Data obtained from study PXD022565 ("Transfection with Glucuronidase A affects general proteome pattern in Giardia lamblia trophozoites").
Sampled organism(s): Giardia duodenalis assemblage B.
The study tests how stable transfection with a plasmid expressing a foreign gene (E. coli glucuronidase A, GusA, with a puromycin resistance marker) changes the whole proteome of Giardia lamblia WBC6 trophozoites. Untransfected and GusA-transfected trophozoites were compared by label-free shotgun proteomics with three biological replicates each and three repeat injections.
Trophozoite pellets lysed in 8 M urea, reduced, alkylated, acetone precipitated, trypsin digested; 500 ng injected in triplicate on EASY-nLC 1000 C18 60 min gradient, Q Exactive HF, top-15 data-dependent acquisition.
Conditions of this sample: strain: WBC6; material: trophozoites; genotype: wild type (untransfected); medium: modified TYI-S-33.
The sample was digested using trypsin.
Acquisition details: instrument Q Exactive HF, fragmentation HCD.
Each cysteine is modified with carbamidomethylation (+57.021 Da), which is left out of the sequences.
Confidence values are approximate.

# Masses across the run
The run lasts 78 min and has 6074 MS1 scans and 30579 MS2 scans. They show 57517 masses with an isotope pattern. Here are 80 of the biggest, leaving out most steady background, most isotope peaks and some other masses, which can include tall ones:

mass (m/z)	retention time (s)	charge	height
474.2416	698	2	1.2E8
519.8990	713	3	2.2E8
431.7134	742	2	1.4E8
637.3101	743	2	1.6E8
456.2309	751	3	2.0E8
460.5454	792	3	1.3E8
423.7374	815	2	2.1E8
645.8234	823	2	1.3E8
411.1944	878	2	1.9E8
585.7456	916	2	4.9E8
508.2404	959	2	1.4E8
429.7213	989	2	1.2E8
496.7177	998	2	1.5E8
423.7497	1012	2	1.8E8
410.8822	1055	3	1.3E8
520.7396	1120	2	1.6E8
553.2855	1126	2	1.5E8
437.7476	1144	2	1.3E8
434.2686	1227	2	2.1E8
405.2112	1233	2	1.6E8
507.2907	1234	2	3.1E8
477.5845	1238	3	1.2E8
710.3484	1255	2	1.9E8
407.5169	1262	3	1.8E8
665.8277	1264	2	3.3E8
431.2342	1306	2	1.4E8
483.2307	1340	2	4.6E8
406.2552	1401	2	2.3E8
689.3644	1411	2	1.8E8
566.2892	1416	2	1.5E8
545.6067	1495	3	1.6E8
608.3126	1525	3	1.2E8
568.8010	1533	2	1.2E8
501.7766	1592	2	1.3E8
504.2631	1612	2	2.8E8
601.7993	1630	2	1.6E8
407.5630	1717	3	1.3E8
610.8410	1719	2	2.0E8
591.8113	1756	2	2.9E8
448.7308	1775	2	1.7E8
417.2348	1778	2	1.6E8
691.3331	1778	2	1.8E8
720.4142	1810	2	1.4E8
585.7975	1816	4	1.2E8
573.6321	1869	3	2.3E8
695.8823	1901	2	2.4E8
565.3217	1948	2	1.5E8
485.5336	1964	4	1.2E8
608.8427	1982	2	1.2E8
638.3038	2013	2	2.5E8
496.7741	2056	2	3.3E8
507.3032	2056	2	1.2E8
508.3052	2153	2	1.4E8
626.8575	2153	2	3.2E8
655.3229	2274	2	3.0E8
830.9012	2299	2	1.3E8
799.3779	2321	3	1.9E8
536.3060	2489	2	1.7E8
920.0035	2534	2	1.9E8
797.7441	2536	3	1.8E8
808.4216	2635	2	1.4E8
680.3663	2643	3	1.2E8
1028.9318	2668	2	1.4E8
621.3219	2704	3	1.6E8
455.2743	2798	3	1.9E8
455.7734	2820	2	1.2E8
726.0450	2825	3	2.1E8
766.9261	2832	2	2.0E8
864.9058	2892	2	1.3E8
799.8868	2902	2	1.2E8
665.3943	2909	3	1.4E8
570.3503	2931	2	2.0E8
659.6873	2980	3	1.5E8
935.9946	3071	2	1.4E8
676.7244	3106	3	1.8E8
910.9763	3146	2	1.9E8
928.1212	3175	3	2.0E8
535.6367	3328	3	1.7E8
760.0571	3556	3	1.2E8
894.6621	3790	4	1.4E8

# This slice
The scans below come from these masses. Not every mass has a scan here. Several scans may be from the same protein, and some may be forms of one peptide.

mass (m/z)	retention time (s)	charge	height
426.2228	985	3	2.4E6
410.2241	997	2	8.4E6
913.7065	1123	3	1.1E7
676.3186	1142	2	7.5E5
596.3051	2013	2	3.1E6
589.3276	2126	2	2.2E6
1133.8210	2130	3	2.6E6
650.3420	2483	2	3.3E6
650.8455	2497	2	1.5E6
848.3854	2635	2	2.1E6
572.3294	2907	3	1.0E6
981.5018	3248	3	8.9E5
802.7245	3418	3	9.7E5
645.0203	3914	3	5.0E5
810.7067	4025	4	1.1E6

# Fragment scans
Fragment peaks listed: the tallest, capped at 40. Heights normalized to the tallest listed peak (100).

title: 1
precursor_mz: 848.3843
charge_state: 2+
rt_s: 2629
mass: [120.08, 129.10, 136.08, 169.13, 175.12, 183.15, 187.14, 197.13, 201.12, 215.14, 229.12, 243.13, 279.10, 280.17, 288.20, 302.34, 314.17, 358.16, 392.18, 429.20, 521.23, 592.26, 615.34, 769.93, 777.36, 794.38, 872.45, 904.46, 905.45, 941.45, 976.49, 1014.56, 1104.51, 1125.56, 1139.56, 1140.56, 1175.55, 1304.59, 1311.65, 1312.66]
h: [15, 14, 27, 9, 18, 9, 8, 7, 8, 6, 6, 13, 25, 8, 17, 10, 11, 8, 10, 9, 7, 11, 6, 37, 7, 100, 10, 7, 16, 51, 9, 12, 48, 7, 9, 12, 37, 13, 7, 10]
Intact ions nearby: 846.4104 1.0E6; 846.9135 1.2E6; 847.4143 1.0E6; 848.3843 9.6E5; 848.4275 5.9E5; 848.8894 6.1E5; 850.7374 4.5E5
Peptide matches:
  YDLEAYFPGSNTYR (confident)
Assigned peaks:
175.12 y1
794.38 y7
941.45 y8
1104.51 y9
1175.55 y10
1304.59 y11
279.10 b2
392.18 b3
521.23 b4
592.26 b5
777.36 y7-NH3
201.12 internal DL-CO
215.14 internal LE-CO
229.12 internal DL
243.13 internal LE
314.17 internal LEA
358.16 internal DLE
429.20 internal DLEA
120.08 imm(F)
136.08 imm(Y)

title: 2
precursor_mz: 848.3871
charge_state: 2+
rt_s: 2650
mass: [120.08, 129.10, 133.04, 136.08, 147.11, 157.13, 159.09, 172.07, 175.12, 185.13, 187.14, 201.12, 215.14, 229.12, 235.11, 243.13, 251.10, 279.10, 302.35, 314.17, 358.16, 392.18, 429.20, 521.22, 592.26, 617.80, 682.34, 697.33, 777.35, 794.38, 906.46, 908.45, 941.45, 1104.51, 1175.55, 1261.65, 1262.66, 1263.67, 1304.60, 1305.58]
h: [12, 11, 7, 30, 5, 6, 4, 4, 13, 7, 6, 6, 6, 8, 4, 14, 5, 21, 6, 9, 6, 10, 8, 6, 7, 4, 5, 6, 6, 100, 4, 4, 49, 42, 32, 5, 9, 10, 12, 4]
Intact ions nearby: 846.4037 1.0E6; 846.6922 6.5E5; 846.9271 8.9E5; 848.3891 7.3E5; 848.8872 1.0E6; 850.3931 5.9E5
Same precursor as scan 1 and at about the same time. Recurring here: scan 1's b4, b5, y1, y7, y8, y9, y10 and y11.
Peptide matches:
  YDLEAYFPGSNTYR (confident)
Assigned peaks:
175.12 y1
697.33 y6
794.38 y7
941.45 y8
1104.51 y9
1175.55 y10
1304.60 y11
279.10 b2
392.18 b3
521.22 b4
592.26 b5
777.35 y7-NH3
251.10 a2
201.12 internal DL-CO
215.14 internal LE-CO
229.12 internal DL
235.11 internal AY
243.13 internal LE
314.17 internal LEA
358.16 internal DLE
429.20 internal DLEA
120.08 imm(F)
136.08 imm(Y)

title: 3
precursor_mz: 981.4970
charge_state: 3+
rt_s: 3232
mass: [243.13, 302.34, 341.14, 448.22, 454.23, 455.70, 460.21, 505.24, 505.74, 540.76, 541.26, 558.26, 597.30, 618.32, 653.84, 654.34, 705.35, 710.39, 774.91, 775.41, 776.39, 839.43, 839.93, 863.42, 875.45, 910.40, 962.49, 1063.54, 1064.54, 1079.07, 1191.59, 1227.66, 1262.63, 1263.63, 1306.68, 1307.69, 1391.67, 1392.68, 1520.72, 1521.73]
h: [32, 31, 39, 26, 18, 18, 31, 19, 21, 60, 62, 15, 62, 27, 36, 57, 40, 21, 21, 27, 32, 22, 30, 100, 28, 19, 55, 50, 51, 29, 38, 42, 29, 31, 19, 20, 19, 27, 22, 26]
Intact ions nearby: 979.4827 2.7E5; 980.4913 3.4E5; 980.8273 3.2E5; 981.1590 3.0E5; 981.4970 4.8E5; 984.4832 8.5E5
Peptide matches:
  STRDPTHDVALLLEEAQTVSASGISGER as its M+3 isotope (confident)
Assigned peaks:
448.22 y4
618.32 y6
705.35 y7
776.39 y8
863.42 y9
962.49 y10
1063.54 y11
1191.59 y12
1262.63 y13
1391.67 y14
1520.72 y15
460.21 b4
910.40 b8
455.70 b8^2
505.24 b9^2
540.76 b10^2
597.30 b11^2
1306.68 b12
653.84 b12^2
710.39 b13^2
774.91 b14^2
839.43 b15^2
1064.54 y21-NH3^2
243.13 internal LE
505.74 b9^2+i
541.26 b10^2+i
654.34 b12^2+i
775.41 b14^2+i
839.93 b15^2+i
1263.63 y13+i
1307.69 b12+i
1392.68 y14+i
1521.73 y15+i

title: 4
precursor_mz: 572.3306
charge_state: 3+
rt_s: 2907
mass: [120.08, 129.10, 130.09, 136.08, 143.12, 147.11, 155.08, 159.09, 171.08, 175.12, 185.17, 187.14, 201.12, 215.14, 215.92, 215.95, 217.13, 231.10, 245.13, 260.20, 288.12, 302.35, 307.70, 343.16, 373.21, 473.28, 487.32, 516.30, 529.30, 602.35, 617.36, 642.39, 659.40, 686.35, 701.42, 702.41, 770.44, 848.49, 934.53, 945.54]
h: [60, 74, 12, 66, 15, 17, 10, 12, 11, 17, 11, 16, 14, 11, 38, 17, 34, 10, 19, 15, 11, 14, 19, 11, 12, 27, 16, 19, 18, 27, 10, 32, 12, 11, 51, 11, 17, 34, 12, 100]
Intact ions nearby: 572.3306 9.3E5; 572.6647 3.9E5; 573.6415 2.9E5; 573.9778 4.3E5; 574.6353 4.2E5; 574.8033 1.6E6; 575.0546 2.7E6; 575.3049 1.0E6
Peptide matches:
  LKTEGLQPFVDNLLK (confident)
Assigned peaks:
147.11 y1
260.20 y2
187.14 y3^2
487.32 y4
602.35 y5
701.42 y6
848.49 y7
945.54 y8
473.28 y8^2
529.30 b5
642.39 b6
770.44 b7
129.10 y1-H2O
130.09 y1-NH3
217.13 internal PF-CO
231.10 internal TE
245.13 internal PF
288.12 internal TEG
343.16 internal DNL
686.35 internal PFVDNL
120.08 imm(F)

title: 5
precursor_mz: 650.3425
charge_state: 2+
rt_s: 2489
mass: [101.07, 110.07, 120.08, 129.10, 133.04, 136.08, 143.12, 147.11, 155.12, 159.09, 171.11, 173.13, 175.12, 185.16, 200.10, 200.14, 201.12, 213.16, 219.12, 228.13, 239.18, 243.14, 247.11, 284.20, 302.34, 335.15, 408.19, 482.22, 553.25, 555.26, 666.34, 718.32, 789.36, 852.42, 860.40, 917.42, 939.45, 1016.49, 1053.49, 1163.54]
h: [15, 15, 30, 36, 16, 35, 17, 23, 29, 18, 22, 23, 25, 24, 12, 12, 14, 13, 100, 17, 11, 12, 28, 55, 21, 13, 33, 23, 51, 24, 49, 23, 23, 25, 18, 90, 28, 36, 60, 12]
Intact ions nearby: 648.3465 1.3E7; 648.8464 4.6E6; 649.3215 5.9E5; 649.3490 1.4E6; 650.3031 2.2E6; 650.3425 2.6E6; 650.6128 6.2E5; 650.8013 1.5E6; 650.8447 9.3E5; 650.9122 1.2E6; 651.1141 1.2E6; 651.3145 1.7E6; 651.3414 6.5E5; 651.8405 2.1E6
Peptide matches:
  LGIVGAAYFCTK (confident)
Assigned peaks:
147.11 y1
408.19 y3
555.26 y4
718.32 y5
789.36 y6
860.40 y7
917.42 y8
1016.49 y9
171.11 b2
284.20 b3
129.10 y1-H2O
143.12 a2
200.10 internal GAA
228.13 internal VGA
120.08 imm(F)
133.04 imm(C(cam))
136.08 imm(Y)
Likely also present: M[Oxidation]VNSWLAFCR, 2+, precursor 650.30. Ions: y1 175.12, b2 247.11, y2 335.15, y3 482.22, y4 553.25, y5 666.34, y6 852.42, y7 939.45, y8 1053.49

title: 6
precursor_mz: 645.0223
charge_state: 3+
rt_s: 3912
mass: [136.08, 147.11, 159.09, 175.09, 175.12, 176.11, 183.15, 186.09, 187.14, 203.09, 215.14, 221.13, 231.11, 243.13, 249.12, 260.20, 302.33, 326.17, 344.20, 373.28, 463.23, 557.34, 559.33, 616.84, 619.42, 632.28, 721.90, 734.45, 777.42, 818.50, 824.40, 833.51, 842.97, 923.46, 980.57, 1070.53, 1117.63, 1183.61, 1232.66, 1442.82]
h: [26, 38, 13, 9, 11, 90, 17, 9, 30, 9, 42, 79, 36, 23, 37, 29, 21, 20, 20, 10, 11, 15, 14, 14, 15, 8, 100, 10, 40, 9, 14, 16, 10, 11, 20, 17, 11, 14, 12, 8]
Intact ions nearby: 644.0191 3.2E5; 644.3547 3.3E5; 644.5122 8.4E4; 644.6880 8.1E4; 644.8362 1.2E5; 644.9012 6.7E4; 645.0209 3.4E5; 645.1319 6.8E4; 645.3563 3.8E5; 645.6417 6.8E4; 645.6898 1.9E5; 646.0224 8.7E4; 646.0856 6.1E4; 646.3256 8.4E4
Peptide matches:
  FTLEPIDHFVDVFLIK (confident)
Assigned peaks:
147.11 y1
260.20 y2
373.28 y3
187.14 y3^2
619.42 y5
734.45 y6
833.51 y7
980.57 y8
1117.63 y9
559.33 y9^2
1232.66 y10
616.84 y10^2
1442.82 y12
721.90 y12^2
842.97 y14^2
249.12 b2
777.42 y13-H2O^2
231.11 b2-H2O
344.20 b3-H2O
221.13 a2
215.14 internal TL
243.13 internal LE
326.17 internal PID

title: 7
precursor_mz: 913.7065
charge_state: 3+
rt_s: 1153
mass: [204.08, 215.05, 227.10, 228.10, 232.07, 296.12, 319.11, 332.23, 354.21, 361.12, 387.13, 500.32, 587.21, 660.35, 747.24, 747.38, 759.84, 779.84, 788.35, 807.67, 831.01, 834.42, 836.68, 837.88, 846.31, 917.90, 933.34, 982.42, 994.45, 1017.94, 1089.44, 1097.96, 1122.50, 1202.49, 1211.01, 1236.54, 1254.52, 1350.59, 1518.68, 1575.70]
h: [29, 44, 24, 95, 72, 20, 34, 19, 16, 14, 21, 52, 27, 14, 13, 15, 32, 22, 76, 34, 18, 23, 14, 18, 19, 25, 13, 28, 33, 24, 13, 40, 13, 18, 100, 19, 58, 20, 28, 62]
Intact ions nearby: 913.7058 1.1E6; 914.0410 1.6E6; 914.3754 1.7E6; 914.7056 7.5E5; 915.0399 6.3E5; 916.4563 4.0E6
Peptide matches:
  ACSPECAECVGPANNQCSSCPAGKK (confident)
Assigned peaks:
332.23 y3
500.32 y5
660.35 y6
747.38 y7
834.42 y8
994.45 y9
1122.50 y10
1236.54 y11
1350.59 y12
1518.68 y14
759.84 y14^2
1575.70 y15
788.35 y15^2
837.88 y16^2
917.90 y17^2
982.42 y18^2
1017.94 y19^2
1097.96 y20^2
1211.01 y22^2
807.67 y22^3
1254.52 y23^2
836.68 y23^3
232.07 b2
319.11 b3
779.84 y15-NH3^2
1089.44 y20-NH3^2
1202.49 y22-NH3^2
204.08 a2
227.10 internal PE
354.21 internal PAGK
361.12 internal ECA
387.13 internal PEC
587.21 internal PECAE
747.24 internal PECAEC

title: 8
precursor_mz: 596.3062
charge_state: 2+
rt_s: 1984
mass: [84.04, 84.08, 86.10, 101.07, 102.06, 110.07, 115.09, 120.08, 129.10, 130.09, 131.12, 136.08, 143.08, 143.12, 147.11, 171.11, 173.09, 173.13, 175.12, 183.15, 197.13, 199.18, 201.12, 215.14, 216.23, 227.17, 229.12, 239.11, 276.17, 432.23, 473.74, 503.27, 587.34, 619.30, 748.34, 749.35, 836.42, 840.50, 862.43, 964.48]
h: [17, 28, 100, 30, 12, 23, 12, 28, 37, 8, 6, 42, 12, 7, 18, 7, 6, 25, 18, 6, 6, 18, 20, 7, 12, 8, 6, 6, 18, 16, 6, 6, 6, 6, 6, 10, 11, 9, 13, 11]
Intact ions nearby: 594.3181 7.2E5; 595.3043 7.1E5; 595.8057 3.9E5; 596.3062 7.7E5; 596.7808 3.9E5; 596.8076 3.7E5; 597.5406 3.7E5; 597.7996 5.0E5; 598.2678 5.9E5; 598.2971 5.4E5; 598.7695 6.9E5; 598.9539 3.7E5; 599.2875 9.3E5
Peptide matches:
  SLQLELDDTR as its M+2 isotope (leaning)
From: Chromosome segregation protein SMC/ coiled-coil protein (QR46_0534, A0A132NZF1), if the peptide is right
Assigned peaks:
175.12 y1
276.17 y2
619.30 y5
748.34 y6
201.12 b2
173.13 a2
84.04 imm(E-H2O)
86.10 imm(L/I)
101.07 imm(Q)
102.06 imm(E)
749.35 y6+i

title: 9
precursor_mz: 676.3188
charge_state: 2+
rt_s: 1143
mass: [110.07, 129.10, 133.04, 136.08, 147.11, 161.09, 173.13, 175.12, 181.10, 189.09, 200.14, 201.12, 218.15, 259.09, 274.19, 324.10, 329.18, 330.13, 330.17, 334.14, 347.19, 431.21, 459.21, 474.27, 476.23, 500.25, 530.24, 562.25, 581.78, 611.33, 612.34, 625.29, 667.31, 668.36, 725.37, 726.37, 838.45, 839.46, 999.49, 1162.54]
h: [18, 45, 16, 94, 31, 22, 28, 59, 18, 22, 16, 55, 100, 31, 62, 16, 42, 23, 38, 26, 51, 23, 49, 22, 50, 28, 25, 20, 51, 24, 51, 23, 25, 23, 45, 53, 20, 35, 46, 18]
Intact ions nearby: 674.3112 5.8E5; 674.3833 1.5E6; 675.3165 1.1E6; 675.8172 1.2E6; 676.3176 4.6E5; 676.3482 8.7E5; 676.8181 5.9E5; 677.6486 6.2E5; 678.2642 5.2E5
Peptide matches:
  TSYCINHAEVR as its M+2 isotope (confident)
From: Long-chain-fatty-acid--CoA ligase (QR46_3276, A0A132NRN2)
Assigned peaks:
175.12 y1
274.19 y2
474.27 y4
611.33 y5
725.37 y6
838.45 y7
189.09 b2
334.14 b3-H2O
161.09 a2
110.07 imm(H)
133.04 imm(C(cam))
136.08 imm(Y)
726.37 y6+i
839.46 y7+i

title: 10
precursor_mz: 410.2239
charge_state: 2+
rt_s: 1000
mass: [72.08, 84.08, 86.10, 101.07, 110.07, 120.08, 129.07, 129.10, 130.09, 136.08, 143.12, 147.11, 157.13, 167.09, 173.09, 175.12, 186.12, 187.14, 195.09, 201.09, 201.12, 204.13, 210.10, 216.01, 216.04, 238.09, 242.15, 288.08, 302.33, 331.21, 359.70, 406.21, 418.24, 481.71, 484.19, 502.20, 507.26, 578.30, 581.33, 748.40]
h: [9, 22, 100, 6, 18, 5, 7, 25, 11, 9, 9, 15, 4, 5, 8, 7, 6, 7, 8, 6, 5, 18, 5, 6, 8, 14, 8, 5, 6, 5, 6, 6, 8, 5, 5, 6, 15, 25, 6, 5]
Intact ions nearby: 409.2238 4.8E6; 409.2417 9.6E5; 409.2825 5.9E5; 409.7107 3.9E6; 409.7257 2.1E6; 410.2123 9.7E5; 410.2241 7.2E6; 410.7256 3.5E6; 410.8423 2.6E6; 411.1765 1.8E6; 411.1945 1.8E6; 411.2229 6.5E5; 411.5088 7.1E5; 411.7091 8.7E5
Peptide matches:
  AGLATCVK (confident)
From: Long-chain-fatty-acid--CoA ligase (QR46_3276, A0A132NRN2)
Assigned peaks:
147.11 y1
406.21 y3
507.26 y4
578.30 y5
748.40 y7
129.07 b2
242.15 b3
129.10 y1-H2O
130.09 y1-NH3
101.07 a2
173.09 internal AT
72.08 imm(V)
84.08 imm(K-NH3)
86.10 imm(L/I)

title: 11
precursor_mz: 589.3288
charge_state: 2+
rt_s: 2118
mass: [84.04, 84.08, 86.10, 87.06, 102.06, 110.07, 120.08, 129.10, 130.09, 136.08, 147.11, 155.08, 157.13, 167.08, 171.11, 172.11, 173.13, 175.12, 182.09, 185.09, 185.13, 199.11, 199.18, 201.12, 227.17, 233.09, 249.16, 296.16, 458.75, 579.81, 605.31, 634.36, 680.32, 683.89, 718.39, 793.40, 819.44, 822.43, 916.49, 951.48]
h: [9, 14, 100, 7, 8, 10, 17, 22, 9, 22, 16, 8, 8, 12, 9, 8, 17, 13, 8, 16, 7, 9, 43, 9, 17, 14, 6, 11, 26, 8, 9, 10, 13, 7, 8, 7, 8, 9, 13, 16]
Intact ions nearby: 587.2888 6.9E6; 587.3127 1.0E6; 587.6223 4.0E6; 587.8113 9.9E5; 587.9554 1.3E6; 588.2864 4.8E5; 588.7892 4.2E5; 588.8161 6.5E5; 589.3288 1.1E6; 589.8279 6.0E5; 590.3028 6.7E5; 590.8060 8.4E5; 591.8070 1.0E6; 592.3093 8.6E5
Peptide matches:
  ILEAEAASFVK (fairly confident)
From: Long-chain-fatty-acid--CoA ligase (QR46_3276, A0A132NRN2)
Assigned peaks:
147.11 y1
822.43 y8
951.48 y9
227.17 b2
129.10 y1-H2O
130.09 y1-NH3
199.18 a2
84.04 imm(E-H2O)
84.08 imm(K-NH3)
86.10 imm(L/I)
102.06 imm(E)
120.08 imm(F)
Likely also present: EMPTINASWK, 2+, precursor 588.79. Ions: y5 605.31, y6 718.39, y7 819.44, y8 916.49

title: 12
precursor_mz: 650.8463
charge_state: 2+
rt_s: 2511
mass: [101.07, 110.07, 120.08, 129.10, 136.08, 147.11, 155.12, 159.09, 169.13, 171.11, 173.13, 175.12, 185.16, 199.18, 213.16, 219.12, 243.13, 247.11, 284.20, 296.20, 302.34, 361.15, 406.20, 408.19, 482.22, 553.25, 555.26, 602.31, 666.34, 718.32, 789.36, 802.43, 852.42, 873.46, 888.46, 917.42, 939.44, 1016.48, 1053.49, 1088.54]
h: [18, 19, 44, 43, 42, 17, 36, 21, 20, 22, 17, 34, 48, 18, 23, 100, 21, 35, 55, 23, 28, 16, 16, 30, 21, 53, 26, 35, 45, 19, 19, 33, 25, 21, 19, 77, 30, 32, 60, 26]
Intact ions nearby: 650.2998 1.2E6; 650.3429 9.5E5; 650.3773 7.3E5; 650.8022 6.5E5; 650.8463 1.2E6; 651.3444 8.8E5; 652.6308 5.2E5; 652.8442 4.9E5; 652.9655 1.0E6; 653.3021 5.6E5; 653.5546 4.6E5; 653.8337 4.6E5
Peptide matches:
  LGIVGAAYFCTK as its M+1 isotope (confident)
Assigned peaks:
147.11 y1
408.19 y3
555.26 y4
718.32 y5
789.36 y6
917.42 y8
1016.48 y9
171.11 b2
284.20 b3
129.10 y1-H2O
120.08 imm(F)
136.08 imm(Y)

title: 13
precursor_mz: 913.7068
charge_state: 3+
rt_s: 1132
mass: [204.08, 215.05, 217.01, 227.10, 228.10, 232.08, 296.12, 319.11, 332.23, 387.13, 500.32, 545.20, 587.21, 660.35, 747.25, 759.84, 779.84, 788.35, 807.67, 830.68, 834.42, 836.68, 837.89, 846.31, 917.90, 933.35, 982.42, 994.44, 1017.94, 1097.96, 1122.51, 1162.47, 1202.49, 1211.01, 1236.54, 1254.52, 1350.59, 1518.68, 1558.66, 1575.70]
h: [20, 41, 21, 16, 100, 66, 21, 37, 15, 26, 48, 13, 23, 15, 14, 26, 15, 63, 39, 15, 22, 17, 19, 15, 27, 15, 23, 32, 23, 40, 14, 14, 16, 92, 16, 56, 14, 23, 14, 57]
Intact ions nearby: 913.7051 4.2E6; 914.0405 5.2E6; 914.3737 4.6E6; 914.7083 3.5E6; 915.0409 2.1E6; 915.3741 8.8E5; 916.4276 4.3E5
Same precursor as scan 7 and at about the same time. Recurring here: scan 7's y17^2, y18^2, y19^2, y20^2, y22^2, y22^3, y23^2 and y23^3.
Peptide matches:
  ACSPECAECVGPANNQCSSCPAGKK (confident)
Assigned peaks:
332.23 y3
500.32 y5
660.35 y6
994.44 y9
1122.51 y10
1236.54 y11
1350.59 y12
1518.68 y14
759.84 y14^2
1575.70 y15
788.35 y15^2
837.89 y16^2
917.90 y17^2
982.42 y18^2
1017.94 y19^2
1097.96 y20^2
1162.47 y21^2
1211.01 y22^2
807.67 y22^3
1254.52 y23^2
836.68 y23^3
232.08 b2
319.11 b3
545.20 b5
779.84 y15-NH3^2
1202.49 y22-NH3^2
204.08 a2
227.10 internal PE
387.13 internal PEC
587.21 internal PECAE

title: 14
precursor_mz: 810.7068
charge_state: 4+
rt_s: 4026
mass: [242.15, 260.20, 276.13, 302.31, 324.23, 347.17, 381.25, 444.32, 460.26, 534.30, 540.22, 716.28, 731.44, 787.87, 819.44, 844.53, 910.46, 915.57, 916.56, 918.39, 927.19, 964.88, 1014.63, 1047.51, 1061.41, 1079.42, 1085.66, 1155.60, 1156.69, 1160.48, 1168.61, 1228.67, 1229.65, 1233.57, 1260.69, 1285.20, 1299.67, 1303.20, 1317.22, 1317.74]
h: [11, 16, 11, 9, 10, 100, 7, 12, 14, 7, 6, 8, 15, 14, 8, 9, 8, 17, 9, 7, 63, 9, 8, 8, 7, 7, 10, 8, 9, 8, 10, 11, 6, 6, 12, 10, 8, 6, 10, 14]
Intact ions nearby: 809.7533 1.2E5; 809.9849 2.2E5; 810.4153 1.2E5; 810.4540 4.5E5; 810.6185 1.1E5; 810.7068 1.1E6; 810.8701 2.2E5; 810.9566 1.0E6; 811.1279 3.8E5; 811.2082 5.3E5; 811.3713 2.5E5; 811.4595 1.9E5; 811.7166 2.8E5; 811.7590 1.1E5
Peptide matches: none found

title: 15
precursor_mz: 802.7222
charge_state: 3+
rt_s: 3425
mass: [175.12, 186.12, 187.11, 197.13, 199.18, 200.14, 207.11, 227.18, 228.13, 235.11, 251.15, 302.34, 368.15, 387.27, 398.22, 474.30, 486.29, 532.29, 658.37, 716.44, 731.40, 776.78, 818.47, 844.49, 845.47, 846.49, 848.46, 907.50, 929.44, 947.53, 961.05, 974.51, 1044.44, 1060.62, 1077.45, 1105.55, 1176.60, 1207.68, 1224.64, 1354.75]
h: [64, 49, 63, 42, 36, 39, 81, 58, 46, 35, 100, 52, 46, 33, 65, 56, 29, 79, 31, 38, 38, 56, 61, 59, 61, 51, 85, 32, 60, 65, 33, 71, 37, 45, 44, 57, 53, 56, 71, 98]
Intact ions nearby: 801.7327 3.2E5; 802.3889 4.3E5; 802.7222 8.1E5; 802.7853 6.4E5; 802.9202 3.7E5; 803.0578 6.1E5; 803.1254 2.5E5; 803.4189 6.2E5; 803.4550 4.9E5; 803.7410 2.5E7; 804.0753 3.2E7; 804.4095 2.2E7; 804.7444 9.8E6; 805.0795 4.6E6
Peptide matches:
  EQQIGETEELAAMEEEISVLR as its M+2 isotope (leaning)
  EQQLGETEELAAMEEEISVLR as its M+2 isotope (doubtful)
Leucine and isoleucine cannot be told apart here.
From: Chromosome segregation protein SMC/ coiled-coil protein (QR46_0534, A0A132NZF1)
Assigned peaks, taking the likeliest candidate:
175.12 y1
387.27 y3
474.30 y4
716.44 y6
845.47 y7
974.51 y8
1105.55 y9
1176.60 y10
1044.44 b9
368.15 b3-H2O

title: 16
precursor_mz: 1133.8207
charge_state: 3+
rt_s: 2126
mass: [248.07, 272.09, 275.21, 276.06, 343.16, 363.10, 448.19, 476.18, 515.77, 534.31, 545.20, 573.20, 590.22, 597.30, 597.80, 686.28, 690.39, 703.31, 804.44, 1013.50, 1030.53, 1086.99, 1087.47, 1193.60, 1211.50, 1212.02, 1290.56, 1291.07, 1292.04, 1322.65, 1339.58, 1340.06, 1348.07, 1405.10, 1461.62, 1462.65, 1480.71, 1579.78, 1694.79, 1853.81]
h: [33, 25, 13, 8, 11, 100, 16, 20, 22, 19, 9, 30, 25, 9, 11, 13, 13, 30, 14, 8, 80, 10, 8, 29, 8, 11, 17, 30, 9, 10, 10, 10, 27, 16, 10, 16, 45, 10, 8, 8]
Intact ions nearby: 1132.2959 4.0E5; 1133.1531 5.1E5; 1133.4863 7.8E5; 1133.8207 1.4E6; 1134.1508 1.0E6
Peptide matches:
  SCDLNIDGTSYCSACNVGTEYPENGVCVKK as its M+2 isotope (fairly confident)
  SCDLNIDGTSYCSACN[Deamidated]VGTEYPENGVCVKK as its M+1 isotope (doubtful)
Deamidation and a 13C precursor both add about 1 Da.
Assigned peaks, taking the likeliest candidate:
275.21 y2
534.31 y4
690.39 y6
804.44 y7
1030.53 y9
515.77 y9^2
1193.60 y10
597.30 y10^2
1322.65 y11
1480.71 y13
1579.78 y14
1290.56 y23^2
1348.07 y24^2
248.07 b2
363.10 b3
476.18 b4
590.22 b5
703.31 b6
1013.50 y9-NH3
573.20 b5-NH3
686.28 b6-NH3
448.19 a4
276.06 internal CD
343.16 internal DLN
597.80 y10^2+i
1291.07 y23^2+i

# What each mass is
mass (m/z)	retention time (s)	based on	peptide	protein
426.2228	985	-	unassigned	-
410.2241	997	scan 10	AGLATCVK	Long-chain-fatty-acid--CoA ligase (A0A132NRN2)
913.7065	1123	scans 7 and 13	ACSPECAECVGPANNQCSSCPAGKK	-
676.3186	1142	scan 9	TSYCINHAEVR as its M+2 isotope	Long-chain-fatty-acid--CoA ligase (A0A132NRN2)
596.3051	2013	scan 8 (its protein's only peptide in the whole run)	SLQLELDDTR as its M+2 isotope (uncertain)	Chromosome segregation protein SMC/ coiled-coil protein (A0A132NZF1), if the peptide is right (rests on one peptide)
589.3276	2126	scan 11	ILEAEAASFVK	Long-chain-fatty-acid--CoA ligase (A0A132NRN2)
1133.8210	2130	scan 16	SCDLNIDGTSYCSACNVGTEYPENGVCVKK as its M+2 isotope	-
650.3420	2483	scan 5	LGIVGAAYFCTK	-
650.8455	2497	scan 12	LGIVGAAYFCTK as its M+1 isotope	-
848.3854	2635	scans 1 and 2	YDLEAYFPGSNTYR	-
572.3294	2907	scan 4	LKTEGLQPFVDNLLK	-
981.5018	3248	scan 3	STRDPTHDVALLLEEAQTVSASGISGER as its M+3 isotope	-
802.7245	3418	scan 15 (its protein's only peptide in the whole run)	EQQIGETEELAAMEEEISVLR as its M+2 isotope (I or L uncertain)	Chromosome segregation protein SMC/ coiled-coil protein (A0A132NZF1) (rests on one peptide)
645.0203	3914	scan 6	FTLEPIDHFVDVFLIK	-
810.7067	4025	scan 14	unassigned	-

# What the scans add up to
- Scans 9, 10 and 11: 3 peptides of Long-chain-fatty-acid--CoA ligase (QR46_3276, A0A132NRN2). These scans cover residues 59-66, 138-148 and 673-683 of its 746 residues.